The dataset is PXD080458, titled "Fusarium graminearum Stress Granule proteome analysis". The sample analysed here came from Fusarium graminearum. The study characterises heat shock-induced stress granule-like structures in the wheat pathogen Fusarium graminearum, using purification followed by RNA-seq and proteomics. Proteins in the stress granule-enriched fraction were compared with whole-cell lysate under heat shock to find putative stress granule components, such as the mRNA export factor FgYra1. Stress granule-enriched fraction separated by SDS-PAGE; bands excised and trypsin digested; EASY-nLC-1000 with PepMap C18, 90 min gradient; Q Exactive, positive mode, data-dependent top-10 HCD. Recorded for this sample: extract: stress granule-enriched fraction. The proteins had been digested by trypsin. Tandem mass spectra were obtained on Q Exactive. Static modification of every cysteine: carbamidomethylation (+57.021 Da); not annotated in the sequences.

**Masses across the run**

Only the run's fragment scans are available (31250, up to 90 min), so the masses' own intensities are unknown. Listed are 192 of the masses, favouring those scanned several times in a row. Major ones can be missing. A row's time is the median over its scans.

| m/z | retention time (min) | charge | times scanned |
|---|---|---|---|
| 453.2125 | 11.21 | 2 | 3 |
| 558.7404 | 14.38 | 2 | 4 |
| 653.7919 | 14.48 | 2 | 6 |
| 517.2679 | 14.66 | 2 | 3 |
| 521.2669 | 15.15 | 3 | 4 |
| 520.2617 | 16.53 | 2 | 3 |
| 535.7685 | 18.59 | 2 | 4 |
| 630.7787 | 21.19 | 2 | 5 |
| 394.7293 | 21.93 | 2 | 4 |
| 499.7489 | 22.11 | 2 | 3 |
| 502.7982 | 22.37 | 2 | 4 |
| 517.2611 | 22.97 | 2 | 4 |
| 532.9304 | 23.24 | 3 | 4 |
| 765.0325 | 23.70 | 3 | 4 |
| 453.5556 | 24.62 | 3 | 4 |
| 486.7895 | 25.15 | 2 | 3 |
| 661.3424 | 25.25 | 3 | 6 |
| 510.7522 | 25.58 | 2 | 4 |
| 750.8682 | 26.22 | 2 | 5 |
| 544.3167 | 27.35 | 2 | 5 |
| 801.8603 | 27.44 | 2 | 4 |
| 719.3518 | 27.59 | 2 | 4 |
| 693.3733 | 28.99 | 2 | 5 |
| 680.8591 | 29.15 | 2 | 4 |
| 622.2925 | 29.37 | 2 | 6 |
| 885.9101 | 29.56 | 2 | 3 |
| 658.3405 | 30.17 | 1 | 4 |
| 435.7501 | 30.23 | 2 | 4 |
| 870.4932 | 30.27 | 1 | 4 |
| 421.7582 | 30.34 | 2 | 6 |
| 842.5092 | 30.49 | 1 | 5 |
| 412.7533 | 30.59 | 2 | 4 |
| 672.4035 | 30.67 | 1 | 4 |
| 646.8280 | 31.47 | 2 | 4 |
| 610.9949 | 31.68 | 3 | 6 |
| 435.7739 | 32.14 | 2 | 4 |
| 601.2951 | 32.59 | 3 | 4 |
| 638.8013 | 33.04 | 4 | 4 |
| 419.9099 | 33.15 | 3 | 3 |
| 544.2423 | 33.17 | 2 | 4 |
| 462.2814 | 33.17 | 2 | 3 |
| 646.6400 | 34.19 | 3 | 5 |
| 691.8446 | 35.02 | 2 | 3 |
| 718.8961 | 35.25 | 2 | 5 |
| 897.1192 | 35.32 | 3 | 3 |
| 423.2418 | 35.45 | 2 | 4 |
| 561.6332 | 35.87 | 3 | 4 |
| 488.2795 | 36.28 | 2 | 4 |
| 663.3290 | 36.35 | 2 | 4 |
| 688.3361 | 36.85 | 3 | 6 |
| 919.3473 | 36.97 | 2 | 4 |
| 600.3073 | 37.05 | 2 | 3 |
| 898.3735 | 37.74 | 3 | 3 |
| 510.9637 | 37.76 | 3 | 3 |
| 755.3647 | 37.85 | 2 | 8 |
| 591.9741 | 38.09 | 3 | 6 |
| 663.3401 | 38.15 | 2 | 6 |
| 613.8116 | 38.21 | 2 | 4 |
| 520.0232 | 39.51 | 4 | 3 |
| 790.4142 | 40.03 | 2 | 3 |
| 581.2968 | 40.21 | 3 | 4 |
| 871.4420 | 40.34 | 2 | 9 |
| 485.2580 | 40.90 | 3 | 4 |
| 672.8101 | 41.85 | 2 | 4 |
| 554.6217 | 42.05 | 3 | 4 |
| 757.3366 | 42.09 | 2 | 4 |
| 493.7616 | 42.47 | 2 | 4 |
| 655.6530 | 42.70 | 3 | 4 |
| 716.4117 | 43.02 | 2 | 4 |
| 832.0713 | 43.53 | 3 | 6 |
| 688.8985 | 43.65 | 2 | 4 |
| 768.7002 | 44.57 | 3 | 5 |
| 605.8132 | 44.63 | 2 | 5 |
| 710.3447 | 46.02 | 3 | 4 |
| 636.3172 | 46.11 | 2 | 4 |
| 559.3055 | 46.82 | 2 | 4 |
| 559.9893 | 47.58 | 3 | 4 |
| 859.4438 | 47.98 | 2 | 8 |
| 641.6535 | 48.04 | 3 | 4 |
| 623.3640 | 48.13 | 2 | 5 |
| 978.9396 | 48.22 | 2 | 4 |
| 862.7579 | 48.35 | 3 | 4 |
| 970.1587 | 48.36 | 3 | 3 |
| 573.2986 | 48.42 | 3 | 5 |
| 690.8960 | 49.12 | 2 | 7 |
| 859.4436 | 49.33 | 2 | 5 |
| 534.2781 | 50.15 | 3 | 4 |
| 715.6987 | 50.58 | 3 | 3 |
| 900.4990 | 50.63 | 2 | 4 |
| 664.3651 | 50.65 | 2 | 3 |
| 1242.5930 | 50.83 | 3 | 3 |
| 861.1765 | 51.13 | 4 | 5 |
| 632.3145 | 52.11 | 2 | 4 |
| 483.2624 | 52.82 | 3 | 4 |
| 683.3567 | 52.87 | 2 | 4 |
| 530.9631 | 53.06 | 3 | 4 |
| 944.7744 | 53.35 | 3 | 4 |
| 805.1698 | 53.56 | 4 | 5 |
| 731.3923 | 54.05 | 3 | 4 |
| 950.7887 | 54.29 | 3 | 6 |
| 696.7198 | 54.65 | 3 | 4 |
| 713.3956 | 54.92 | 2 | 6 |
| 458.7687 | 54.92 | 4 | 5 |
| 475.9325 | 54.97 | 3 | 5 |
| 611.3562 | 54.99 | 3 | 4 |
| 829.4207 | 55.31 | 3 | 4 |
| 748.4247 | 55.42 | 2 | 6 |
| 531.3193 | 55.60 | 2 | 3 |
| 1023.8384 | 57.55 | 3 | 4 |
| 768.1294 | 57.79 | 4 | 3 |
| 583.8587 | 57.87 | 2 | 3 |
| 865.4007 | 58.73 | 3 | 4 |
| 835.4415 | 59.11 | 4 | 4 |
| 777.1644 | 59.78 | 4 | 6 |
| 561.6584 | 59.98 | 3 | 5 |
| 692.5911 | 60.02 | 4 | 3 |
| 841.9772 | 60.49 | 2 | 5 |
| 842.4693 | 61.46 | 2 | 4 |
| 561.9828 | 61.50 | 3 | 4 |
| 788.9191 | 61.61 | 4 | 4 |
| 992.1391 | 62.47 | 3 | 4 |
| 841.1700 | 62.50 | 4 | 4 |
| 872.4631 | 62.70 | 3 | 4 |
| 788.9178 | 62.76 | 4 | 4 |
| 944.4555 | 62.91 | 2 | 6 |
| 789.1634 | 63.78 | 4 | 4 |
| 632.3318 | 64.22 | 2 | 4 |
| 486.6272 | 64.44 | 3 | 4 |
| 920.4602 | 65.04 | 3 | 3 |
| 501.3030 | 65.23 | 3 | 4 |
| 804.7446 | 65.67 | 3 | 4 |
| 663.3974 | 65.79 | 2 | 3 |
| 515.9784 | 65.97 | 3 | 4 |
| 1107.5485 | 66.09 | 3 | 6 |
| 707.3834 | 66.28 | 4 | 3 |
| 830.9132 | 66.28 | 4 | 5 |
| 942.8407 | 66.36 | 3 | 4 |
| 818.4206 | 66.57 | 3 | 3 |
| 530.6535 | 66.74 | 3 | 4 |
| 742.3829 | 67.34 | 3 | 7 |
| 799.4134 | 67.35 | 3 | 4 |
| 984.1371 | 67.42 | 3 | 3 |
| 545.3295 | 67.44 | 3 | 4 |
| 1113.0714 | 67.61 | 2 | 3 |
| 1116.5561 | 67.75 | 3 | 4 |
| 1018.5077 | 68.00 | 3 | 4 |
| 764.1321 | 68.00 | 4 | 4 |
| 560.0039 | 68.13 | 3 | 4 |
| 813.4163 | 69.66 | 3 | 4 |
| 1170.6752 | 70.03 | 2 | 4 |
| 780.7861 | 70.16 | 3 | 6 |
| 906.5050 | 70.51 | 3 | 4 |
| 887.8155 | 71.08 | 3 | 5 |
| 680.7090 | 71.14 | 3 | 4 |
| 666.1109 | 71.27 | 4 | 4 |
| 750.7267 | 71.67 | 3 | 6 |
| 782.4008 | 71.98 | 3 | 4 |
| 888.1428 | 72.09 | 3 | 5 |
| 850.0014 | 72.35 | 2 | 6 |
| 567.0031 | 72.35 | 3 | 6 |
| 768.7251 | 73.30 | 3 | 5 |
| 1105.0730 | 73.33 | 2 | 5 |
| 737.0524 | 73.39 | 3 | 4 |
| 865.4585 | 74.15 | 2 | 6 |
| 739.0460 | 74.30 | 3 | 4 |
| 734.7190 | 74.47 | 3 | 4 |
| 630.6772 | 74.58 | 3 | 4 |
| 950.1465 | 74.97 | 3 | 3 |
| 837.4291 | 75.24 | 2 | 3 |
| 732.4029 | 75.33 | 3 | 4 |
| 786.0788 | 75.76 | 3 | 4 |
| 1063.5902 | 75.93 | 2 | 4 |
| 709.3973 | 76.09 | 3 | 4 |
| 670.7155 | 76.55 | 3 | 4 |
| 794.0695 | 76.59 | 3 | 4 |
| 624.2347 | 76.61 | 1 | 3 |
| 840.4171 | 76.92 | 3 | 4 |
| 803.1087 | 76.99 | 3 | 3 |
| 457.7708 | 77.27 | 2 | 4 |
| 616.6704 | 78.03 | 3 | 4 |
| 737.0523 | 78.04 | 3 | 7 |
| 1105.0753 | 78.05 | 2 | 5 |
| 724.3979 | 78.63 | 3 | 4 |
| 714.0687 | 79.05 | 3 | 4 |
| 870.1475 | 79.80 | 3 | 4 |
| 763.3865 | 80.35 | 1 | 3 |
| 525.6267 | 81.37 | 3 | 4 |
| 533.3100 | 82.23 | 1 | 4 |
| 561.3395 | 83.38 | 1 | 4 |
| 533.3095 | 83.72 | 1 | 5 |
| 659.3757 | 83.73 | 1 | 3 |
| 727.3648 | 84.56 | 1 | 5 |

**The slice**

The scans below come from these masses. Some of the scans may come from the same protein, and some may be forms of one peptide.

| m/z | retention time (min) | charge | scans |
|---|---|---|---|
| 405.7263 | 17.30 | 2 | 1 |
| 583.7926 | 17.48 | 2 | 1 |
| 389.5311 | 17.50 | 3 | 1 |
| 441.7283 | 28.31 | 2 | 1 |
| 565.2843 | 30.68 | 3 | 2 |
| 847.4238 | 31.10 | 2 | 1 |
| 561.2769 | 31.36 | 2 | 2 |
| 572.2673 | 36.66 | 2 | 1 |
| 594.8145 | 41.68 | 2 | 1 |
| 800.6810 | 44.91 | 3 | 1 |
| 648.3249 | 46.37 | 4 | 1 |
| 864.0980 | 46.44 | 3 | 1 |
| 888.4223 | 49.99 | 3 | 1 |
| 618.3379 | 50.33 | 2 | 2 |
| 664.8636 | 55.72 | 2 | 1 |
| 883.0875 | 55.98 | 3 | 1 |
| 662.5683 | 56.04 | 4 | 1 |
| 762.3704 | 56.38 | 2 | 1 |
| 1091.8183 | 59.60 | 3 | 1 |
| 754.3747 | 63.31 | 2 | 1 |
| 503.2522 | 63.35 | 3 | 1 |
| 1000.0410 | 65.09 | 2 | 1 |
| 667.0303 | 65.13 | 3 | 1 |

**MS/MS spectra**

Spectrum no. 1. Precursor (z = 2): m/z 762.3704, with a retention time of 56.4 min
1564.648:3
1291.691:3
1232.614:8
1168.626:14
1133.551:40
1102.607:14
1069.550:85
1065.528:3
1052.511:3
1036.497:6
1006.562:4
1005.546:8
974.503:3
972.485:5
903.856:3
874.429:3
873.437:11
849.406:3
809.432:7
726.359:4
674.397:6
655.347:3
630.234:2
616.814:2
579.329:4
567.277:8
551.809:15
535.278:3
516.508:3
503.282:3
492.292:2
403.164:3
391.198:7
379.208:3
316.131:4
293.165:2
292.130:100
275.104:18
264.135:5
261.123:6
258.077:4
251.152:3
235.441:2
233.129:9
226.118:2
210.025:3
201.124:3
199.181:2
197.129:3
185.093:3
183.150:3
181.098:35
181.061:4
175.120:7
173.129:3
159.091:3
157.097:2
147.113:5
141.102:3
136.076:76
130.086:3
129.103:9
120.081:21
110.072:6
Candidates: {"YQVPYFM(ox)SLGFR": "firm, 99%"}
Protein: AB hydrolase-1 domain-containing protein (FUG_LOCUS103955, A0A2H3FI18, Gibberella zeae)
Fragment assignments: 175.12 is y1, 379.21 is y3, 492.29 is y4, 579.33 is y5, 726.36 is y6, 873.44 is y7, 1036.50 is y8, 1133.55 is y9, 567.28 is y9++, 1232.61 is y10, 616.81 is y10++, 292.13 is b2, 391.20 is b3, 809.43 is y7-CH4SO, 1069.55 is y9-CH4SO, 535.28 is y9-CH4SO++, 275.10 is b2-NH3, 264.14 is a2, 173.13 is int. SL-CO, 197.13 is int. VP, 201.12 is int. SL, 233.13 is int. PY-CO, 261.12 is int. PY, 120.08 is immonium F, 136.08 is immonium Y

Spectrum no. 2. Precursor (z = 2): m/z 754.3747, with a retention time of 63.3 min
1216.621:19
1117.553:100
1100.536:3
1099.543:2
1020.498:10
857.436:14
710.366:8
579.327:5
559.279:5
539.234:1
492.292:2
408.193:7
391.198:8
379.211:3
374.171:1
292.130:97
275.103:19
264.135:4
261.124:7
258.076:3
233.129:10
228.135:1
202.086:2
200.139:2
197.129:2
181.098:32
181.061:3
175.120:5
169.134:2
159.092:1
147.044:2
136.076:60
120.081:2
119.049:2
Compared with scan 1, the neutral mass is about 15.99 Da lighter. Shared peaks include scan 1's b2, b3, y1, y3, y4 and y5. Shifted by that mass, divided by the ion's charge: that scan's y6 to 710.37, y7 to 857.44, y8 to 1020.50, y9 to 1117.55, y9++ to 559.28.
Candidates: {"YQVPYFMSLGFR": "firm, 99%"}
Protein: AB hydrolase-1 domain-containing protein (FUG_LOCUS103955, A0A2H3FI18, Gibberella zeae)
Fragment assignments: 175.12 is y1, 379.21 is y3, 492.29 is y4, 579.33 is y5, 710.37 is y6, 857.44 is y7, 1020.50 is y8, 1117.55 is y9, 559.28 is y9++, 1216.62 is y10, 292.13 is b2, 391.20 is b3, 1099.54 is y9-H2O, 1100.54 is y9-NH3, 275.10 is b2-NH3, 374.17 is b3-NH3, 264.14 is a2, 169.13 is int. VP-CO, 197.13 is int. VP, 200.14 is int. QV-CO, 228.14 is int. QV, 233.13 is int. PY-CO, 261.12 is int. PY, 408.19 is int. PYF, 539.23 is int. PYFM, 120.08 is immonium F, 136.08 is immonium Y

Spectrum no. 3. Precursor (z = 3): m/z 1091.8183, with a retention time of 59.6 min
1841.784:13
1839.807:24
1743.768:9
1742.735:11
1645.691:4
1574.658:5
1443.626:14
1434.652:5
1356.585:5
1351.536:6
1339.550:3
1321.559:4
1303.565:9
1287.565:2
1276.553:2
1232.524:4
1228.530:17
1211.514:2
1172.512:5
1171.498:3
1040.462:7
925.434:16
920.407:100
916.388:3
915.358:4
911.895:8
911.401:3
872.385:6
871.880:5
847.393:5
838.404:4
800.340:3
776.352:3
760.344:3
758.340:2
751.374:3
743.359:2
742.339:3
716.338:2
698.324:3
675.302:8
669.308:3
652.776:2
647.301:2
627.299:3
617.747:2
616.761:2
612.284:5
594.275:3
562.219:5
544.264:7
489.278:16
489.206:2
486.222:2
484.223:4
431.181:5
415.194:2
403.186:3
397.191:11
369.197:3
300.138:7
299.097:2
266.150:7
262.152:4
Candidates: {"MPAMMITASNDSALPPAMSQGMDSSFDNLSR": "firm, 99%"}
Protein: AB hydrolase-1 domain-containing protein (FUG_LOCUS103955, A0A2H3FI18, Gibberella zeae)
Fragment assignments: 262.15 is y2, 489.28 is y4, 751.37 is y6, 838.40 is y7, 925.43 is y8, 1040.46 is y9, 1171.50 is y10, 1228.53 is y11, 1356.59 is y12, 1443.63 is y13, 1574.66 is y14, 1645.69 is y15, 1742.74 is y16, 871.88 is y16++, 1839.81 is y17, 920.41 is y17++, 300.14 is b3, 431.18 is b4, 562.22 is b5, 675.30 is b6, 776.35 is b7, 847.39 is b8, 1321.56 is b13, 1434.65 is b14, 1211.51 is y11-NH3, 1339.55 is y12-NH3, 911.40 is y17-H2O++, 911.90 is y17-NH3++, 758.34 is b7-H2O, 1232.52 is b12-H2O, 1303.57 is b13-H2O, 403.19 is a4, 266.15 is int. PPA, 397.19 is int. PPAM, 484.22 is int. PPAMS, 544.26 is int. PAMMI, 612.28 is int. PPAMSQ, 872.39 is y16++ M+1, 1172.51 is y10 M+1

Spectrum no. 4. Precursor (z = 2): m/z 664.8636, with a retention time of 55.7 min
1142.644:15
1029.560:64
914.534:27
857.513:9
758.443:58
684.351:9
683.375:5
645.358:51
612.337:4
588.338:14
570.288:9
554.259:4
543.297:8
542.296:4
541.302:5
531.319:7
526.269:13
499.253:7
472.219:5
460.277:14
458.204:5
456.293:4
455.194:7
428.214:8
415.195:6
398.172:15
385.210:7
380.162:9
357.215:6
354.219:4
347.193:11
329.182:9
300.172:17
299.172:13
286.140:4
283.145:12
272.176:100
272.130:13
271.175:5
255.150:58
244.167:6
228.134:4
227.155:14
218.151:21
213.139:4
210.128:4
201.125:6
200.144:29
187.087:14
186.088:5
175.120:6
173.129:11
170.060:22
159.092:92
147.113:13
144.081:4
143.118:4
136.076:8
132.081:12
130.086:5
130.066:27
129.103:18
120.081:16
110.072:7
Candidates: {"WLDGVLGGALEAK": "firm, 99%"}
Protein: AB hydrolase-1 domain-containing protein (FUG_LOCUS103955, A0A2H3FI18, Gibberella zeae)
Fragment assignments: 147.11 is y1, 218.15 is y2, 347.19 is y3, 460.28 is y4, 531.32 is y5, 588.34 is y6, 645.36 is y7, 758.44 is y8, 857.51 is y9, 914.53 is y10, 1029.56 is y11, 1142.64 is y12, 300.17 is b2, 415.20 is b3, 472.22 is b4, 129.10 is y1-H2O, 130.09 is y1-NH3, 201.13 is y2-NH3, 329.18 is y3-H2O, 272.18 is a2, 186.09 is int. GGA, 228.13 is int. LGG, 286.14 is int. LDG, 299.17 is int. LGGA, 385.21 is int. LDGV, 159.09 is immonium W

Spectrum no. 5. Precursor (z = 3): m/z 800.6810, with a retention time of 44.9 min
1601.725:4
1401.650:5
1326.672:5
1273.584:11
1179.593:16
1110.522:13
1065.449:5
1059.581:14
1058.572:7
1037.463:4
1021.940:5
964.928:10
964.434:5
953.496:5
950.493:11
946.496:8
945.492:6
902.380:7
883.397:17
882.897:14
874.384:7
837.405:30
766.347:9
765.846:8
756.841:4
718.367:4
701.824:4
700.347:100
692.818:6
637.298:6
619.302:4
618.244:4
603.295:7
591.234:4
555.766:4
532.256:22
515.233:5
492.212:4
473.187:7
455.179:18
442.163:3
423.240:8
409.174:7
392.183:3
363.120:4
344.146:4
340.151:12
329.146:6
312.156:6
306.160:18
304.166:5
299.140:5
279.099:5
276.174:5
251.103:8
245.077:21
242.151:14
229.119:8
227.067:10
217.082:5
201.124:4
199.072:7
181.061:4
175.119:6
Candidates: {"EDLDYYAEQYCLHPAPEMR": "firm, 99%"}
Protein: AB hydrolase-1 domain-containing protein (FUG_LOCUS103955, A0A2H3FI18, Gibberella zeae)
Fragment assignments: 175.12 is y1, 306.16 is y2, 532.26 is y4, 603.30 is y5, 700.35 is y6, 837.41 is y7, 950.49 is y8, 1110.52 is y9, 555.77 is y9++, 1273.58 is y10, 637.30 is y10++, 1401.65 is y11, 765.85 is y12++, 1601.73 is y13, 882.90 is y14++, 964.43 is y15++, 1021.94 is y16++, 245.08 is b2, 473.19 is b4, 515.23 is y4-NH3, 692.82 is y11-NH3++, 756.84 is y12-H2O++, 874.38 is y14-NH3++, 227.07 is b2-H2O, 340.15 is b3-H2O, 455.18 is b4-H2O, 618.24 is b5-H2O, 217.08 is a2, 201.12 is int. DL-CO, 229.12 is int. DL, 251.10 is int. DY-CO, 279.10 is int. DY, 329.15 is int. AEQ, 344.15 is int. DLD, 392.18 is int. LDY, 442.16 is int. DYY, 492.21 is int. YAEQ, 766.35 is y12++ M+1, 883.40 is y14++ M+1, 964.93 is y15++ M+1

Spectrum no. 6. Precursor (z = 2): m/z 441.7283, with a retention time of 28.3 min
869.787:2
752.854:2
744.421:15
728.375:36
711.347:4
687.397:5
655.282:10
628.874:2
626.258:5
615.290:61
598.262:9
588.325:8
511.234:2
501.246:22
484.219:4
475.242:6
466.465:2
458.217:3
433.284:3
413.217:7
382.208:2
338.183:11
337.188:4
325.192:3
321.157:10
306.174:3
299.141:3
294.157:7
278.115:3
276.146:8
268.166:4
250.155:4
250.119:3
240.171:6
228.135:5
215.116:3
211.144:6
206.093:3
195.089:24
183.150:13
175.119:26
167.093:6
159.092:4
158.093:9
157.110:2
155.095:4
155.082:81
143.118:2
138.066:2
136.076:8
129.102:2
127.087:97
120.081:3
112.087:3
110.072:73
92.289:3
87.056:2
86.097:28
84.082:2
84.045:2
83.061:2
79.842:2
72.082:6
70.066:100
Candidates: {"GPLNYYR": "firm, 99%"}
Protein: AB hydrolase-1 domain-containing protein (FUG_LOCUS103955, A0A2H3FI18, Gibberella zeae)
Fragment assignments: 175.12 is y1, 338.18 is y2, 501.25 is y3, 615.29 is y4, 728.38 is y5, 413.22 is y6++, 155.08 is b2, 268.17 is b3, 382.21 is b4, 157.11 is y1-H2O, 158.09 is y1-NH3, 321.16 is y2-NH3, 484.22 is y3-NH3, 598.26 is y4-NH3, 711.35 is y5-NH3, 250.16 is b3-H2O, 127.09 is a2, 240.17 is a3, 183.15 is int. PL-CO, 211.14 is int. PL, 228.14 is int. LN, 250.12 is int. NY-CO, 278.12 is int. NY, 70.07 is immonium P, 86.10 is immonium L/I, 87.06 is immonium N, 112.09 is immonium R-NH3, 136.08 is immonium Y
Further peaks fit a co-eluting peptide: HGVIGWGR, 2+, precursor 441.24. Ions: 195.09 is b2, 294.16 is b3, 475.24 is y4, 588.33 is y5, 687.40 is y6, 744.42 is y7

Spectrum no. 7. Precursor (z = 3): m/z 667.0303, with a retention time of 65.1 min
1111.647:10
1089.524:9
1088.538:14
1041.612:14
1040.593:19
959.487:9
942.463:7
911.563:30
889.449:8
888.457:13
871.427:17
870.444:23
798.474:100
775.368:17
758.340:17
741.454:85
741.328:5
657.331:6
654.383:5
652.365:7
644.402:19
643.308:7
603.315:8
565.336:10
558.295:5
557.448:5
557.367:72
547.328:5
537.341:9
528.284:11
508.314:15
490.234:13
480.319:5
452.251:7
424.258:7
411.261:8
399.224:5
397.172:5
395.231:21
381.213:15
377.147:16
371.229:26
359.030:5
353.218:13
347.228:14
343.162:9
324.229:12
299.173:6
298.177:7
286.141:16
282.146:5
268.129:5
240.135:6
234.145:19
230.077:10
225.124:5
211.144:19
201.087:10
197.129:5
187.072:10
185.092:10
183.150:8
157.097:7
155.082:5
Candidates: {"EGVLFDNLAELGPSPLISK": "firm, 99%"}
Protein: AB hydrolase-1 domain-containing protein (FUG_LOCUS103955, A0A2H3FI18, Gibberella zeae)
Fragment assignments: 234.15 is y2, 347.23 is y3, 557.37 is y5, 644.40 is y6, 741.45 is y7, 371.23 is y7++, 798.47 is y8, 911.56 is y9, 1040.59 is y10, 1111.65 is y11, 187.07 is b2, 286.14 is b3, 399.22 is b4, 775.37 is b7, 888.46 is b8, 959.49 is b9, 1088.54 is b10, 268.13 is b3-H2O, 381.21 is b4-H2O, 528.28 is b5-H2O, 643.31 is b6-H2O, 758.34 is b7-NH3, 870.44 is b8-H2O, 871.43 is b8-NH3, 942.46 is b9-NH3, 155.08 is int. GP, 157.10 is int. GV, 183.15 is int. PL-CO, 185.09 is int. PS, 201.09 is int. AE, 211.14 is int. PL, 230.08 is int. DN, 282.15 is int. PSP, 298.18 is int. SPL, 299.17 is int. NLA, 324.23 is int. PLI, 343.16 is int. DNL, 377.15 is int. FDN, 395.23 is int. PSPL, 411.26 is int. SPLI, 490.23 is int. LFDN, 508.31 is int. PSPLI

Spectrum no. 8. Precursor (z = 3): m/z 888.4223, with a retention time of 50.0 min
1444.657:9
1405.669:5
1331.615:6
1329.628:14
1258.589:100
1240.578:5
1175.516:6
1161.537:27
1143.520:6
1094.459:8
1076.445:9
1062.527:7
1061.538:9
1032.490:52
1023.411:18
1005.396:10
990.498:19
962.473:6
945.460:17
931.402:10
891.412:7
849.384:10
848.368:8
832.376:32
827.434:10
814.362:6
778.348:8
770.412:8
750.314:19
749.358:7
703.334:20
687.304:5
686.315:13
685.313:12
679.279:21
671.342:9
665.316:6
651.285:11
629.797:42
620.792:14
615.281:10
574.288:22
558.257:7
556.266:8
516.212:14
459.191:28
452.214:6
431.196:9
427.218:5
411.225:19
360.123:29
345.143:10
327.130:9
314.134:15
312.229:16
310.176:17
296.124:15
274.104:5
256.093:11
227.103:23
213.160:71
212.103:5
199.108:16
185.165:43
Candidates: {"VIVPDM(ox)VGYAGTDAPESLEEYTYK": "firm, 99%"}
Protein: AB hydrolase-1 domain-containing protein (FUG_LOCUS103955, A0A2H3FI18, Gibberella zeae)
Fragment assignments: 310.18 is y2, 411.23 is y3, 574.29 is y4, 703.33 is y5, 832.38 is y6, 945.46 is y7, 1032.49 is y8, 1161.54 is y9, 1258.59 is y10, 629.80 is y10++, 1329.63 is y11, 665.32 is y11++, 1444.66 is y12, 213.16 is b2, 312.23 is b3, 671.34 is b6, 770.41 is b7, 827.43 is b8, 990.50 is b9, 1061.54 is b10, 1405.67 is b14, 685.31 is y5-H2O, 814.36 is y6-H2O, 1143.52 is y9-H2O, 1240.58 is y10-H2O, 620.79 is y10-H2O++, 185.17 is a2, 199.11 is int. PE-CO, 227.10 is int. PE, 256.09 is int. GTD-H2O, 274.10 is int. GTD, 296.12 is int. PES-H2O, 314.13 is int. PES, 345.14 is int. AGTD, 360.12 is int. PDM(ox), 427.22 is int. PESL, 459.19 is int. VPDM(ox), 516.21 is int. PDM(ox)VG, 556.27 is int. PESLE, 679.28 is int. PDM(ox)VGY

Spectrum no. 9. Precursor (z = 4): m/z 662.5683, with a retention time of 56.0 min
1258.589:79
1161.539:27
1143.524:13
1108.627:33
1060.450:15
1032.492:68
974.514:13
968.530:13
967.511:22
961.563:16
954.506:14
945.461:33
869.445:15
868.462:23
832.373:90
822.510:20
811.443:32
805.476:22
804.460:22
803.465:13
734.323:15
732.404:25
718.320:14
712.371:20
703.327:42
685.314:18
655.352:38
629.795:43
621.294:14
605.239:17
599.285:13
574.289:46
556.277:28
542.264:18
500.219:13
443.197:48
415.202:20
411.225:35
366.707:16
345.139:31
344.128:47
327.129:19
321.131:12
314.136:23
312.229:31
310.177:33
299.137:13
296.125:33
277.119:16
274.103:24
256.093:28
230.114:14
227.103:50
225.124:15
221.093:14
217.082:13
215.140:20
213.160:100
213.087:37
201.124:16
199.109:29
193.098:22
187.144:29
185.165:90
Relative to scan 8, this peptide measures about 16.00 Da lighter. Recurring here: scan 8's y4, y5, y6, y7, y8, y9, y10 and y10++. Moved by the same mass: that scan's b6 to 655.35, b8 to 811.44, b9 to 974.51.
Candidates: {"VIVPDMVGYAGTDAPESLEEYTYK": "firm, 99%"}
Protein: AB hydrolase-1 domain-containing protein (FUG_LOCUS103955, A0A2H3FI18, Gibberella zeae)
Fragment assignments: 310.18 is y2, 411.23 is y3, 574.29 is y4, 703.33 is y5, 832.37 is y6, 945.46 is y7, 1032.49 is y8, 1161.54 is y9, 1258.59 is y10, 629.80 is y10++, 213.16 is b2, 312.23 is b3, 655.35 is b6, 811.44 is b8, 974.51 is b9, 556.28 is y4-H2O, 685.31 is y5-H2O, 1143.52 is y9-H2O, 185.17 is a2, 193.10 is int. GY-CO, 199.11 is int. PE-CO, 201.12 is int. SL, 213.09 is int. PD, 217.08 is int. TD, 221.09 is int. GY, 227.10 is int. PE, 230.11 is int. AGT, 256.09 is int. GTD-H2O, 274.10 is int. GTD, 296.13 is int. PES-H2O, 314.14 is int. PES, 344.13 is int. PDM, 345.14 is int. AGTD, 443.20 is int. VPDM, 500.22 is int. PDMVG

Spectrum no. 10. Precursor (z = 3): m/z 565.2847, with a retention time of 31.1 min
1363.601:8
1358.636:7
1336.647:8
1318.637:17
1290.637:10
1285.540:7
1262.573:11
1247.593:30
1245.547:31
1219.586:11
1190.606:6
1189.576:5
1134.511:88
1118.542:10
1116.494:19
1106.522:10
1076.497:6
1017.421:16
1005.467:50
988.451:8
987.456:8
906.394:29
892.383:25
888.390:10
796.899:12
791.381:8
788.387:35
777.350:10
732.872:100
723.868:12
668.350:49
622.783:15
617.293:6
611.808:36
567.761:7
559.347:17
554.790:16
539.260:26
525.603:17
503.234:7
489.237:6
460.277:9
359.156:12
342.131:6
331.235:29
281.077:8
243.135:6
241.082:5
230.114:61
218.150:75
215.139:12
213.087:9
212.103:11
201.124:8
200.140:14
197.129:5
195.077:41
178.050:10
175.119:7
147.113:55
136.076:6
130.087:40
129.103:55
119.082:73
Candidates: {"TQELNYRDDVEIAK": "firm, 99%"}
Protein: AB hydrolase-1 domain-containing protein (FUG_LOCUS103955, A0A2H3FI18, Gibberella zeae)
Fragment assignments: 147.11 is y1, 218.15 is y2, 331.24 is y3, 460.28 is y4, 559.35 is y5, 554.79 is y9++, 611.81 is y10++, 668.35 is y11++, 732.87 is y12++, 796.90 is y13++, 230.11 is b2, 359.16 is b3, 129.10 is y1-H2O, 130.09 is y1-NH3, 200.14 is y2-H2O, 201.12 is y2-NH3, 723.87 is y12-H2O++, 788.39 is y13-NH3++, 212.10 is b2-H2O, 213.09 is b2-NH3, 342.13 is b3-NH3, 215.14 is int. EL-CO, 243.14 is int. EL, 136.08 is immonium Y

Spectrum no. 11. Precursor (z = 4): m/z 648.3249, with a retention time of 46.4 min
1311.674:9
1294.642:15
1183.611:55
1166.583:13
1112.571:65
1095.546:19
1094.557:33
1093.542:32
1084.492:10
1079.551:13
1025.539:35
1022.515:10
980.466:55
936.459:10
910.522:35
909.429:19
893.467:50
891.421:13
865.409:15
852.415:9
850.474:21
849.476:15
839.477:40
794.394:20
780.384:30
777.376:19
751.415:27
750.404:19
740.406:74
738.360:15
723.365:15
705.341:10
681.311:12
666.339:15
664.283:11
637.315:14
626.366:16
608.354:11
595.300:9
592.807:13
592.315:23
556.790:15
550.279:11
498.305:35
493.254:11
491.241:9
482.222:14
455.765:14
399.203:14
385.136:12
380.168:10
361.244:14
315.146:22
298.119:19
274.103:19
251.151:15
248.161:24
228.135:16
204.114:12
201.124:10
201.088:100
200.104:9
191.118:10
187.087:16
Candidates: {"AEVQASHWALWQASDAVNQHLTK": "firm, 99%"}
Protein: AB hydrolase-1 domain-containing protein (FUG_LOCUS103955, A0A2H3FI18, Gibberella zeae)
Fragment assignments: 248.16 is y2, 361.24 is y3, 498.31 is y4, 626.37 is y5, 740.41 is y6, 839.48 is y7, 910.52 is y8, 455.77 is y8++, 1025.54 is y9, 1112.57 is y10, 556.79 is y10++, 1183.61 is y11, 592.32 is y11++, 1311.67 is y12, 201.09 is b2, 909.43 is b8, 980.47 is b9, 1093.54 is b10, 608.35 is y5-H2O, 1094.56 is y10-H2O, 1095.55 is y10-NH3, 1166.58 is y11-NH3, 1294.64 is y12-NH3, 482.22 is b5-NH3, 705.34 is b7-H2O, 891.42 is b8-H2O, 200.10 is int. QA, 228.14 is int. VQ, 251.15 is int. HL, 274.10 is int. ASD, 315.15 is int. WQ, 380.17 is int. NQH, 493.25 is int. NQHL

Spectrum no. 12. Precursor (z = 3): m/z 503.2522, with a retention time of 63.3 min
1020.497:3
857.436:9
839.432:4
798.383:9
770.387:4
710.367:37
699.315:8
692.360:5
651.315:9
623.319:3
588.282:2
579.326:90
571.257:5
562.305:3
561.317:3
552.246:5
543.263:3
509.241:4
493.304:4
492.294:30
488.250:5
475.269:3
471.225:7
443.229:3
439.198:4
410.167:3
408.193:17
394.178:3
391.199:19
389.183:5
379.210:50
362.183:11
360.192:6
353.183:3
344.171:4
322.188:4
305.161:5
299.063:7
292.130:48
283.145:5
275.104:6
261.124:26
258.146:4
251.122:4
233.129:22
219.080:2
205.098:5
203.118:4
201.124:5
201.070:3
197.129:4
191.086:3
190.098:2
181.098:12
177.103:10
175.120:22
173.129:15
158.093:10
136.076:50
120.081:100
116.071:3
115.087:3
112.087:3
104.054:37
Same neutral mass as scan 2, at another charge and at about the same time. Shared peaks include scan 2's b3, y1, y3, y4, y5, y6, y7 and y8.
Candidates: {"YQVPYFMSLGFR": "firm, 99%"}
Protein: AB hydrolase-1 domain-containing protein (FUG_LOCUS103955, A0A2H3FI18, Gibberella zeae)
Fragment assignments: 175.12 is y1, 322.19 is y2, 379.21 is y3, 492.29 is y4, 579.33 is y5, 710.37 is y6, 857.44 is y7, 1020.50 is y8, 292.13 is b2, 391.20 is b3, 488.25 is b4, 651.32 is b5, 798.38 is b6, 158.09 is y1-NH3, 305.16 is y2-NH3, 362.18 is y3-NH3, 475.27 is y4-NH3, 561.32 is y5-H2O, 562.31 is y5-NH3, 692.36 is y6-H2O, 839.43 is y7-H2O, 275.10 is b2-NH3, 471.23 is b4-NH3, 623.32 is a5, 770.39 is a6, 173.13 is int. SL-CO, 177.10 is int. GF-CO, 191.09 is int. MS-CO, 197.13 is int. VP, 201.07 is int. MS-H2O, 201.12 is int. SL, 205.10 is int. GF, 219.08 is int. MS, 233.13 is int. PY-CO, 258.15 is int. SLG, 261.12 is int. PY, 360.19 is int. VPY, 389.18 is int. MSLG, 408.19 is int. PYF, 104.05 is immonium M, 112.09 is immonium R-NH3, 120.08 is immonium F, 136.08 is immonium Y

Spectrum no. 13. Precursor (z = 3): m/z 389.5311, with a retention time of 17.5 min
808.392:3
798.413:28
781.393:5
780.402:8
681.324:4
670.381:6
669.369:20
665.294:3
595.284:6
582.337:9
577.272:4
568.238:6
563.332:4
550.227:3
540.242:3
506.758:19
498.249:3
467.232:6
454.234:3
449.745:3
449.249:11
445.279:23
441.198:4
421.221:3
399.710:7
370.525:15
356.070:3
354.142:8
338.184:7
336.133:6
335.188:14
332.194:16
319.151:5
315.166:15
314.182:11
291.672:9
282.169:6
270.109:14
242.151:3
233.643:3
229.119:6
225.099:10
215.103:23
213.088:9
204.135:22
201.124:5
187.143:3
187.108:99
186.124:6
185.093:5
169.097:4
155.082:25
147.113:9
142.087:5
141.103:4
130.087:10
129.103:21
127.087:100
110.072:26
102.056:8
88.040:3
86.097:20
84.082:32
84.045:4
Candidates: {"GPDVESHIQGK": "firm, 99%"}
Protein: AB hydrolase-1 domain-containing protein (FUG_LOCUS103955, A0A2H3FI18, Gibberella zeae)
Fragment assignments: 147.11 is y1, 204.14 is y2, 332.19 is y3, 445.28 is y4, 582.34 is y5, 291.67 is y5++, 669.37 is y6, 335.19 is y6++, 798.41 is y7, 399.71 is y7++, 506.76 is y9++, 370.53 is y10+++, 155.08 is b2, 270.11 is b3, 129.10 is y1-H2O, 130.09 is y1-NH3, 186.12 is y2-H2O, 187.11 is y2-NH3, 314.18 is y3-H2O, 315.17 is y3-NH3, 780.40 is y7-H2O, 781.39 is y7-NH3, 498.25 is y9-NH3++, 127.09 is a2, 185.09 is int. PD-CO, 201.12 is int. VE-CO, 213.09 is int. PD, 215.10 is int. DV, 225.10 is int. SH, 229.12 is int. VE, 242.15 is int. IQ, 336.13 is int. ESH-H2O, 338.18 is int. SHI, 354.14 is int. ESH, 441.20 is int. PDVE, 665.29 is int. PDVESH, 84.05 is immonium E-H2O, 84.08 is immonium K-NH3, 86.10 is immonium L/I, 88.04 is immonium D, 102.06 is immonium E, 110.07 is immonium H

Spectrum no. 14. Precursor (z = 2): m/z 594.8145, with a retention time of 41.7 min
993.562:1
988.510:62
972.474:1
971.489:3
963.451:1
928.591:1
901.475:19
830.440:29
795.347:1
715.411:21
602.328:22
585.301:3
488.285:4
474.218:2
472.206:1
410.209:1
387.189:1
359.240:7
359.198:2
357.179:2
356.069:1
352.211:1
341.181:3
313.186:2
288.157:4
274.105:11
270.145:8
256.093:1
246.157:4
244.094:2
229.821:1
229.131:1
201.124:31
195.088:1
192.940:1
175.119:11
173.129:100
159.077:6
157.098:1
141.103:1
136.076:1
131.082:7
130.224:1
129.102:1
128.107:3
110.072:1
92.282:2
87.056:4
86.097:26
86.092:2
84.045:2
Candidates: {"SLSADINELAR": "firm, 99%"}
Protein: AB hydrolase-1 domain-containing protein (FUG_LOCUS103955, A0A2H3FI18, Gibberella zeae)
Fragment assignments: 175.12 is y1, 246.16 is y2, 359.24 is y3, 488.29 is y4, 602.33 is y5, 715.41 is y6, 830.44 is y7, 901.48 is y8, 988.51 is y9, 201.12 is b2, 288.16 is b3, 474.22 is b5, 229.13 is y2-NH3, 585.30 is y5-NH3, 971.49 is y9-NH3, 270.15 is b3-H2O, 341.18 is b4-H2O, 173.13 is a2, 131.08 is int. SA-CO, 159.08 is int. SA, 244.09 is int. NE, 256.09 is int. SAD-H2O, 274.11 is int. SAD, 357.18 is int. INE, 387.19 is int. LSAD, 472.21 is int. DINE, 84.05 is immonium E-H2O, 86.10 is immonium L/I, 87.06 is immonium N

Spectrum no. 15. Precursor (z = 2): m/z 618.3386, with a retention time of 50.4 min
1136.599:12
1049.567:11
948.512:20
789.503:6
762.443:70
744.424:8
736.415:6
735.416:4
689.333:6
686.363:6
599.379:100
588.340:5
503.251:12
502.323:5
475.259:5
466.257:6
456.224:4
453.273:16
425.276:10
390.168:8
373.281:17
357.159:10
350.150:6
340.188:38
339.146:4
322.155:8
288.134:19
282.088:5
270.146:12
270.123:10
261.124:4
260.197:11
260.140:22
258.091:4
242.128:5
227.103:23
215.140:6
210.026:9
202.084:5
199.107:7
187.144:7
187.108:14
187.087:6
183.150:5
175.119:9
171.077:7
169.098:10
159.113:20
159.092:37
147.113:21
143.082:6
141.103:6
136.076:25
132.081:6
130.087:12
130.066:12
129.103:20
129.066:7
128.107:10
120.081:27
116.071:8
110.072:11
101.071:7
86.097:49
Candidates: {"VSTWYPELIK": "firm, 99%"}
Protein: AB hydrolase-1 domain-containing protein (FUG_LOCUS103955, A0A2H3FI18, Gibberella zeae)
Fragment assignments: 147.11 is y1, 260.20 is y2, 373.28 is y3, 502.32 is y4, 599.38 is y5, 762.44 is y6, 948.51 is y7, 1049.57 is y8, 1136.60 is y9, 187.11 is b2, 129.10 is y1-H2O, 130.09 is y1-NH3, 744.42 is y6-H2O, 466.26 is y7-NH3++, 169.10 is b2-H2O, 270.15 is b3-H2O, 456.22 is b4-H2O, 159.11 is a2, 199.11 is int. PE-CO, 227.10 is int. PE, 260.14 is int. TW-CO, 261.12 is int. YP, 270.12 is int. TW-H2O, 288.13 is int. TW, 322.16 is int. WY-CO, 340.19 is int. PEL, 350.15 is int. WY, 390.17 is int. YPE, 453.27 is int. PELI, 503.25 is int. YPEL, 86.10 is immonium L/I, 136.08 is immonium Y, 159.09 is immonium W

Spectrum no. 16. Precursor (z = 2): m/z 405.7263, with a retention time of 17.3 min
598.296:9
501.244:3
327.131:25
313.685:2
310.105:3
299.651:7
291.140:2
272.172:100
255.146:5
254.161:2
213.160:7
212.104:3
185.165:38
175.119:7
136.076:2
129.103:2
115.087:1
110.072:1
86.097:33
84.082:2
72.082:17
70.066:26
Candidates: {"LVPNDPR": "firm, 99%"}
Protein: AB hydrolase-1 domain-containing protein (FUG_LOCUS103955, A0A2H3FI18, Gibberella zeae)
Fragment assignments: 175.12 is y1, 272.17 is y2, 501.24 is y4, 598.30 is y5, 299.65 is y5++, 213.16 is b2, 254.16 is y2-H2O, 255.15 is y2-NH3, 291.14 is y5-NH3++, 185.17 is a2, 212.10 is int. PN, 327.13 is int. PND, 70.07 is immonium P, 72.08 is immonium V, 86.10 is immonium L/I

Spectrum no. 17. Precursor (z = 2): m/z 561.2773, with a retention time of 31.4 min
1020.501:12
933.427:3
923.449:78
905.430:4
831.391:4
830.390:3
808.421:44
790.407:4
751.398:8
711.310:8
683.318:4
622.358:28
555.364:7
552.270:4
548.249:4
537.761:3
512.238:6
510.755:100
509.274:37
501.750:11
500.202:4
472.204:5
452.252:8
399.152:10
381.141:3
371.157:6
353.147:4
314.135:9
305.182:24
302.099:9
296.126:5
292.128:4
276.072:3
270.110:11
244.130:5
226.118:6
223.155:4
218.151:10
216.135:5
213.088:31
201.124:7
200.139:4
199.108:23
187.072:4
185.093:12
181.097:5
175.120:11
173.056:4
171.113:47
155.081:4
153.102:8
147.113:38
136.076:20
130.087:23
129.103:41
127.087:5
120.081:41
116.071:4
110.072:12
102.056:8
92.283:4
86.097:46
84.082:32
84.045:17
Candidates: {"TPN(deam)GELGFSAK": "firm, 99%"}
Protein: AB hydrolase-1 domain-containing protein (FUG_LOCUS103955, A0A2H3FI18, Gibberella zeae)
Fragment assignments: 147.11 is y1, 218.15 is y2, 305.18 is y3, 452.25 is y4, 509.27 is y5, 622.36 is y6, 751.40 is y7, 808.42 is y8, 923.45 is y9, 1020.50 is y10, 510.76 is y10++, 199.11 is b2, 314.14 is b3, 371.16 is b4, 500.20 is b5, 129.10 is y1-H2O, 130.09 is y1-NH3, 200.14 is y2-H2O, 201.12 is y2-NH3, 790.41 is y8-H2O, 501.75 is y10-H2O++, 181.10 is b2-H2O, 296.13 is b3-H2O, 353.15 is b4-H2O, 171.11 is a2, 472.20 is a5, 552.27 is parent-H2O++, 173.06 is int. N(deam)G, 185.09 is int. PN(deam)-CO, 187.07 is int. GE, 213.09 is int. PN(deam), 270.11 is int. PN(deam)G, 292.13 is int. GFS, 302.10 is int. N(deam)GE, 399.15 is int. PN(deam)GE, 512.24 is int. PN(deam)GEL, 84.05 is immonium E-H2O, 84.08 is immonium K-NH3, 86.10 is immonium L/I, 102.06 is immonium E, 120.08 is immonium F

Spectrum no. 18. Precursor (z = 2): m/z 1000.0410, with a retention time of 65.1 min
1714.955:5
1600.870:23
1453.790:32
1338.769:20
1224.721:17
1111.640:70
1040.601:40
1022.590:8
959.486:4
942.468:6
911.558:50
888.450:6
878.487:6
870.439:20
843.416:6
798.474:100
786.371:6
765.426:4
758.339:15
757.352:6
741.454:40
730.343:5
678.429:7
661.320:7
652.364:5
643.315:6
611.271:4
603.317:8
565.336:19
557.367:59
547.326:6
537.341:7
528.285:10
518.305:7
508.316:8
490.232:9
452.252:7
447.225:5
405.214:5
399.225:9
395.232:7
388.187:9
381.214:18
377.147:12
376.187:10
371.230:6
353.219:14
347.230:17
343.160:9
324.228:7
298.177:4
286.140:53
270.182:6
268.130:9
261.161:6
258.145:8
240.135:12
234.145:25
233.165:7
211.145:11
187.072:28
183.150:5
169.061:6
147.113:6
The same neutral mass as scan 7, in a different charge state and at about the same time. Recurring here: that scan's y2, y3, y5, y7, y8, y9, y10 and y11.
Candidates: {"EGVLFDNLAELGPSPLISK": "firm, 99%"}
Protein: AB hydrolase-1 domain-containing protein (FUG_LOCUS103955, A0A2H3FI18, Gibberella zeae)
Fragment assignments: 147.11 is y1, 234.15 is y2, 347.23 is y3, 557.37 is y5, 741.45 is y7, 798.47 is y8, 911.56 is y9, 1040.60 is y10, 1111.64 is y11, 1224.72 is y12, 1338.77 is y13, 1453.79 is y14, 1600.87 is y15, 187.07 is b2, 286.14 is b3, 399.23 is b4, 661.32 is b6, 888.45 is b8, 959.49 is b9, 1022.59 is y10-H2O, 169.06 is b2-H2O, 268.13 is b3-H2O, 381.21 is b4-H2O, 528.29 is b5-H2O, 643.32 is b6-H2O, 757.35 is b7-H2O, 758.34 is b7-NH3, 870.44 is b8-H2O, 942.47 is b9-NH3, 258.15 is a3, 371.23 is a4, 183.15 is int. PL-CO, 211.15 is int. PL, 233.17 is int. LF-CO, 261.16 is int. LF, 270.18 is int. GVL, 298.18 is int. SPL, 324.23 is int. PLI, 343.16 is int. DNL, 376.19 is int. LFD, 377.15 is int. FDN, 395.23 is int. PSPL, 490.23 is int. LFDN, 508.32 is int. PSPLI

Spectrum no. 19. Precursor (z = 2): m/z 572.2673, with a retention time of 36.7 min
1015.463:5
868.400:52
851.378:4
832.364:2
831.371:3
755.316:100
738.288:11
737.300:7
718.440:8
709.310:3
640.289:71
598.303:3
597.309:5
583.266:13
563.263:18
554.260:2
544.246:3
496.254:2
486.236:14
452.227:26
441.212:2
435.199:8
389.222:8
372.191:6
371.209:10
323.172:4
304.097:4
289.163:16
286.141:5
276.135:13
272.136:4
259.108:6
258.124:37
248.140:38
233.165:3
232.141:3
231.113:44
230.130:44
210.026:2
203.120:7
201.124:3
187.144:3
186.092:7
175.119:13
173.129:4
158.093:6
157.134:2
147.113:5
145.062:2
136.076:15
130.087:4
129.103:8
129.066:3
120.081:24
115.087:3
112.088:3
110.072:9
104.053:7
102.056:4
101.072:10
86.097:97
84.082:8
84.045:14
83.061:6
Candidates: {"QFLN(deam)GMYGGR": "firm, 99%"}
Protein: AB hydrolase-1 domain-containing protein (FUG_LOCUS103955, A0A2H3FI18, Gibberella zeae)
Fragment assignments: 175.12 is y1, 232.14 is y2, 289.16 is y3, 452.23 is y4, 583.27 is y5, 640.29 is y6, 755.32 is y7, 868.40 is y8, 1015.46 is y9, 276.14 is b2, 389.22 is b3, 158.09 is y1-NH3, 272.14 is y3-NH3, 435.20 is y4-NH3, 738.29 is y7-NH3, 851.38 is y8-NH3, 258.12 is b2-H2O, 259.11 is b2-NH3, 371.21 is b3-H2O, 372.19 is b3-NH3, 486.24 is b4-H2O, 544.25 is b5-NH3, 101.07 is a1, 248.14 is a2, 563.26 is parent-H2O++, 286.14 is int. LN(deam)G, 304.10 is int. N(deam)GM, 84.05 is immonium Q-NH3, 86.10 is immonium L/I, 104.05 is immonium M, 112.09 is immonium R-NH3, 120.08 is immonium F, 136.08 is immonium Y

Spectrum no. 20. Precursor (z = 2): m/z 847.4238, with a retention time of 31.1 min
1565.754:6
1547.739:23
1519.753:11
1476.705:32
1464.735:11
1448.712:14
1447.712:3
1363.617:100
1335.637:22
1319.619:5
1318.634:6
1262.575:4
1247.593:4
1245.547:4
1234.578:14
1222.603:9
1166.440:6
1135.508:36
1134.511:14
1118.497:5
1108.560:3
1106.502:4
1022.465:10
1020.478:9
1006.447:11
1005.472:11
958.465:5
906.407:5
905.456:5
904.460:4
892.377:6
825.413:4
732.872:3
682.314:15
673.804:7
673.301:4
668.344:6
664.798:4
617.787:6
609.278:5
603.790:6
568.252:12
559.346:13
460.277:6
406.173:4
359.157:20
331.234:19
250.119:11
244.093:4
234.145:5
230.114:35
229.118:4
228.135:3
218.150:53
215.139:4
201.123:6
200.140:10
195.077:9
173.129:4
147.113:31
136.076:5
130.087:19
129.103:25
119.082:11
Same neutral mass as scan 10, in a different charge state and at about the same time. Shared peaks include scan 10's b3, y1, y2, y3, y4, y5, y11++ and y12++.
Candidates: {"TQELNYRDDVEIAK": "firm, 99%"}
Protein: AB hydrolase-1 domain-containing protein (FUG_LOCUS103955, A0A2H3FI18, Gibberella zeae)
Fragment assignments: 147.11 is y1, 218.15 is y2, 331.23 is y3, 460.28 is y4, 559.35 is y5, 1108.56 is y9, 1222.60 is y10, 668.34 is y11++, 1464.74 is y12, 732.87 is y12++, 230.11 is b2, 359.16 is b3, 905.46 is b7, 1020.48 is b8, 1135.51 is b9, 568.25 is b9++, 1234.58 is b10, 617.79 is b10++, 1363.62 is b11, 682.31 is b11++, 1476.71 is b12, 1547.74 is b13, 129.10 is y1-H2O, 130.09 is y1-NH3, 200.14 is y2-H2O, 201.12 is y2-NH3, 1447.71 is y12-NH3, 609.28 is b10-NH3++, 673.30 is b11-H2O++, 673.80 is b11-NH3++, 1448.71 is a12, 228.14 is int. LN, 229.12 is int. VE, 136.08 is immonium Y

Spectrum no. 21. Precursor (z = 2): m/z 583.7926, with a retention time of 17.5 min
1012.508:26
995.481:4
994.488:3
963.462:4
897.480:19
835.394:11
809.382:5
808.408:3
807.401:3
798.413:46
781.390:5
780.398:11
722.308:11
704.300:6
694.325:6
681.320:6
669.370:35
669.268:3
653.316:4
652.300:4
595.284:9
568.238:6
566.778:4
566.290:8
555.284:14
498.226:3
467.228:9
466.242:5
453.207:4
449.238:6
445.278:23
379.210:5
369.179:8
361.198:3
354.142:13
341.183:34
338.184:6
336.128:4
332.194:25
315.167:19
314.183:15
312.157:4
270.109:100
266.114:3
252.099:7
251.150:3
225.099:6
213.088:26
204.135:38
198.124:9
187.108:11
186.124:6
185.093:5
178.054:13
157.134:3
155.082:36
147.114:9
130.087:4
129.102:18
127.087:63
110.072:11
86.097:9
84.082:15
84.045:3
The same neutral mass as scan 13, at another charge and at about the same time. The peaks in common include that scan's b2, b3, y1, y2, y3, y4, y6 and y7.
Candidates: {"GPDVESHIQGK": "firm, 99%"}
Protein: AB hydrolase-1 domain-containing protein (FUG_LOCUS103955, A0A2H3FI18, Gibberella zeae)
Fragment assignments: 147.11 is y1, 204.14 is y2, 332.19 is y3, 445.28 is y4, 669.37 is y6, 798.41 is y7, 897.48 is y8, 1012.51 is y9, 555.28 is y10++, 155.08 is b2, 270.11 is b3, 369.18 is b4, 498.23 is b5, 722.31 is b7, 835.39 is b8, 963.46 is b9, 129.10 is y1-H2O, 130.09 is y1-NH3, 186.12 is y2-H2O, 187.11 is y2-NH3, 314.18 is y3-H2O, 315.17 is y3-NH3, 780.40 is y7-H2O, 781.39 is y7-NH3, 995.48 is y9-NH3, 252.10 is b3-H2O, 704.30 is b7-H2O, 127.09 is a2, 341.18 is a4, 807.40 is a8, 185.09 is int. PD-CO, 213.09 is int. PD, 225.10 is int. SH, 251.15 is int. HI, 312.16 is int. PDV, 338.18 is int. SHI, 354.14 is int. ESH, 379.21 is int. HIQ, 453.21 is int. VESH, 466.24 is int. SHIQ, 467.23 is int. ESHI, 84.05 is immonium E-H2O, 84.08 is immonium K-NH3, 86.10 is immonium L/I, 110.07 is immonium H

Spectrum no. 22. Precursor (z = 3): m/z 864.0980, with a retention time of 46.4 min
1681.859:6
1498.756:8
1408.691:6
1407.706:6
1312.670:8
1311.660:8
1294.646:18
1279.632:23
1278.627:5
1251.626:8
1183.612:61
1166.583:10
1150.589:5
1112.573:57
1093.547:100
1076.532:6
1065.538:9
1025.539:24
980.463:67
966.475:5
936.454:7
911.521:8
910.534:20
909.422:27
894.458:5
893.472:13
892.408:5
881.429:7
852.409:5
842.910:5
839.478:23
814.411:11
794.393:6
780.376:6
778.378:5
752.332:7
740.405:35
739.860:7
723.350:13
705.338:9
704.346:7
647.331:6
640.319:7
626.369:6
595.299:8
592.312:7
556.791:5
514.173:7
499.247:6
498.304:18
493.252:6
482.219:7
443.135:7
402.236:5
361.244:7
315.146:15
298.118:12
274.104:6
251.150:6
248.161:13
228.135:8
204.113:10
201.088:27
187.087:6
The same neutral mass as scan 11, in a different charge state and at about the same time. Recurring here: that scan's y6, y7, y9, y10, y10++, y11, y11++ and y12.
Candidates: {"AEVQASHWALWQASDAVNQHLTK": "firm, 99%"}
Protein: AB hydrolase-1 domain-containing protein (FUG_LOCUS103955, A0A2H3FI18, Gibberella zeae)
Fragment assignments: 248.16 is y2, 361.24 is y3, 498.30 is y4, 626.37 is y5, 740.41 is y6, 839.48 is y7, 1025.54 is y9, 1112.57 is y10, 556.79 is y10++, 1183.61 is y11, 592.31 is y11++, 1311.66 is y12, 1681.86 is y15, 201.09 is b2, 499.25 is b5, 723.35 is b7, 909.42 is b8, 980.46 is b9, 1093.55 is b10, 1279.63 is b11, 640.32 is b11++, 1407.71 is b12, 704.35 is b12++, 739.86 is b13++, 893.47 is y8-NH3, 1166.58 is y11-NH3, 1294.65 is y12-NH3, 647.33 is y12-H2O++, 1251.63 is y22-NH3++, 482.22 is b5-NH3, 705.34 is b7-H2O, 892.41 is b8-NH3, 1076.53 is b10-NH3, 881.43 is a8, 228.14 is int. VQ, 251.15 is int. HL, 274.10 is int. ASD, 315.15 is int. WQ, 493.25 is int. NQHL, 1312.67 is y12 M+1

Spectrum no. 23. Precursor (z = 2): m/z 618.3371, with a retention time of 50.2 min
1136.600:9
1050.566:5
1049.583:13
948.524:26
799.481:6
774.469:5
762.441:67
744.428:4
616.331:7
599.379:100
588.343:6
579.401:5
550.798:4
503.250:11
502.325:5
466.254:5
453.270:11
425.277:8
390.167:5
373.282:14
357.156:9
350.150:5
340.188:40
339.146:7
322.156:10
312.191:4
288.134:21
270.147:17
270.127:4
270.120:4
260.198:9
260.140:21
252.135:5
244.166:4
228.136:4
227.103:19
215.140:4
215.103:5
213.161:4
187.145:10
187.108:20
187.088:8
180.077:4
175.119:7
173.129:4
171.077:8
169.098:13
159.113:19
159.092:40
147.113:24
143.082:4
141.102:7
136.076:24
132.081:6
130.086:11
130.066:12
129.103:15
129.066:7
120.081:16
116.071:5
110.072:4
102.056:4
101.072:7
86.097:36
The same precursor as scan 15 and at about the same time. The peaks in common include scan 15's y1, y2, y3, y4, y5, y6, y7 and y9.
Candidates: {"VSTWYPELIK": "firm, 99%"}
Protein: AB hydrolase-1 domain-containing protein (FUG_LOCUS103955, A0A2H3FI18, Gibberella zeae)
Fragment assignments: 147.11 is y1, 260.20 is y2, 373.28 is y3, 502.33 is y4, 599.38 is y5, 762.44 is y6, 948.52 is y7, 1136.60 is y9, 187.11 is b2, 129.10 is y1-H2O, 130.09 is y1-NH3, 744.43 is y6-H2O, 466.25 is y7-NH3++, 169.10 is b2-H2O, 270.15 is b3-H2O, 159.11 is a2, 227.10 is int. PE, 260.14 is int. TW-CO, 288.13 is int. TW, 322.16 is int. WY-CO, 340.19 is int. PEL, 350.15 is int. WY, 390.17 is int. YPE, 453.27 is int. PELI, 503.25 is int. YPEL, 86.10 is immonium L/I, 102.06 is immonium E, 136.08 is immonium Y, 159.09 is immonium W

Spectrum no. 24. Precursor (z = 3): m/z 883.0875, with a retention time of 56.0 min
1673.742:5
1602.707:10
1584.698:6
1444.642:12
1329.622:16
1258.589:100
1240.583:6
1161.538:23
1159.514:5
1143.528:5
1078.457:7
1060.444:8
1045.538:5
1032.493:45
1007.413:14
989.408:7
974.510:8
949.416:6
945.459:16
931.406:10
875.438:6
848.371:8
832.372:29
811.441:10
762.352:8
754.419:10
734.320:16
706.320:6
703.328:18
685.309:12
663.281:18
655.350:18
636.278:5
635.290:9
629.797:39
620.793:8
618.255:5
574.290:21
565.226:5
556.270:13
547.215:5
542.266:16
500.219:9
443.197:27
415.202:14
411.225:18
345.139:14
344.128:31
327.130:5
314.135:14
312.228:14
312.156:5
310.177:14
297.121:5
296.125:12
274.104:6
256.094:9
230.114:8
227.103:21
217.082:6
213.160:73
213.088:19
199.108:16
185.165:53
Same neutral mass as scan 9, in a different charge state and at about the same time. Shared peaks include that scan's y4, y5, y6, y7, y8, y9, y10 and y10++.
Candidates: {"VIVPDMVGYAGTDAPESLEEYTYK": "firm, 99%"}
Protein: AB hydrolase-1 domain-containing protein (FUG_LOCUS103955, A0A2H3FI18, Gibberella zeae)
Fragment assignments: 310.18 is y2, 411.23 is y3, 574.29 is y4, 703.33 is y5, 832.37 is y6, 945.46 is y7, 1032.49 is y8, 1161.54 is y9, 1258.59 is y10, 629.80 is y10++, 1329.62 is y11, 1444.64 is y12, 1602.71 is y14, 1673.74 is y15, 213.16 is b2, 312.23 is b3, 655.35 is b6, 754.42 is b7, 811.44 is b8, 974.51 is b9, 1045.54 is b10, 1143.53 is y9-H2O, 1240.58 is y10-H2O, 620.79 is y10-H2O++, 1584.70 is y14-H2O, 1159.51 is y21-H2O++, 185.17 is a2, 199.11 is int. PE-CO, 213.09 is int. PD, 217.08 is int. TD, 227.10 is int. PE, 230.11 is int. AGT, 256.09 is int. GTD-H2O, 274.10 is int. GTD, 296.13 is int. PES-H2O, 312.16 is int. VPD, 314.14 is int. PES, 344.13 is int. PDM, 345.14 is int. AGTD, 443.20 is int. VPDM, 500.22 is int. PDMVG, 663.28 is int. PDMVGY, 685.31 is int. PESLEE

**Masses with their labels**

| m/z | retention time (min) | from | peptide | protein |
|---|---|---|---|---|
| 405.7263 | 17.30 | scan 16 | LVPNDPR | AB hydrolase-1 domain-containing protein (A0A2H3FI18) |
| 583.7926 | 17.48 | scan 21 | GPDVESHIQGK | AB hydrolase-1 domain-containing protein (A0A2H3FI18) |
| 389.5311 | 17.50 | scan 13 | GPDVESHIQGK | AB hydrolase-1 domain-containing protein (A0A2H3FI18) |
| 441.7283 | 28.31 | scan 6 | GPLNYYR | AB hydrolase-1 domain-containing protein (A0A2H3FI18) |
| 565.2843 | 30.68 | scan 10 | TQELNYRDDVEIAK | AB hydrolase-1 domain-containing protein (A0A2H3FI18) |
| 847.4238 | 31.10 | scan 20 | TQELNYRDDVEIAK | AB hydrolase-1 domain-containing protein (A0A2H3FI18) |
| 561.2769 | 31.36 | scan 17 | TPN(deam)GELGFSAK | AB hydrolase-1 domain-containing protein (A0A2H3FI18) |
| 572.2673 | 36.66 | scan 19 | QFLN(deam)GMYGGR | AB hydrolase-1 domain-containing protein (A0A2H3FI18) |
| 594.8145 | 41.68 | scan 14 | SLSADINELAR | AB hydrolase-1 domain-containing protein (A0A2H3FI18) |
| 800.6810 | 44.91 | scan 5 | EDLDYYAEQYCLHPAPEMR | AB hydrolase-1 domain-containing protein (A0A2H3FI18) |
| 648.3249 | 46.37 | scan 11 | AEVQASHWALWQASDAVNQHLTK | AB hydrolase-1 domain-containing protein (A0A2H3FI18) |
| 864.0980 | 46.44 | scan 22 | AEVQASHWALWQASDAVNQHLTK | AB hydrolase-1 domain-containing protein (A0A2H3FI18) |
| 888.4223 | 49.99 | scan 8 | VIVPDM(ox)VGYAGTDAPESLEEYTYK | AB hydrolase-1 domain-containing protein (A0A2H3FI18) |
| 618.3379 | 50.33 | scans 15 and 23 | VSTWYPELIK | AB hydrolase-1 domain-containing protein (A0A2H3FI18) |
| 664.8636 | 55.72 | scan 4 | WLDGVLGGALEAK | AB hydrolase-1 domain-containing protein (A0A2H3FI18) |
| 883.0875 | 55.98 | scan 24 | VIVPDMVGYAGTDAPESLEEYTYK | AB hydrolase-1 domain-containing protein (A0A2H3FI18) |
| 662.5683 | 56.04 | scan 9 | VIVPDMVGYAGTDAPESLEEYTYK | AB hydrolase-1 domain-containing protein (A0A2H3FI18) |
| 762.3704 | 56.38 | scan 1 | YQVPYFM(ox)SLGFR | AB hydrolase-1 domain-containing protein (A0A2H3FI18) |
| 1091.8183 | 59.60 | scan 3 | MPAMMITASNDSALPPAMSQGMDSSFDNLSR | AB hydrolase-1 domain-containing protein (A0A2H3FI18) |
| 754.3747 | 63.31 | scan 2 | YQVPYFMSLGFR | AB hydrolase-1 domain-containing protein (A0A2H3FI18) |
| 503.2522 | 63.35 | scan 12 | YQVPYFMSLGFR | AB hydrolase-1 domain-containing protein (A0A2H3FI18) |
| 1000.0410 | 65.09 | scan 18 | EGVLFDNLAELGPSPLISK | AB hydrolase-1 domain-containing protein (A0A2H3FI18) |
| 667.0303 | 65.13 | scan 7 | EGVLFDNLAELGPSPLISK | AB hydrolase-1 domain-containing protein (A0A2H3FI18) |

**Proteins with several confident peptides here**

- Scans 1, 2, 3, 4, 5, 6, 7, 8, 9, 10, 11, 12, 13, 14, 15, 16, 17, 18, 19, 20, 21, 22, 23 and 24: 15 peptides of AB hydrolase-1 domain-containing protein (FUG_LOCUS103955, A0A2H3FI18, Gibberella zeae). These scans cover residues 6-12, 55-101, 125-134, 173-183, 188-267 and 275-341 of its 344 residues.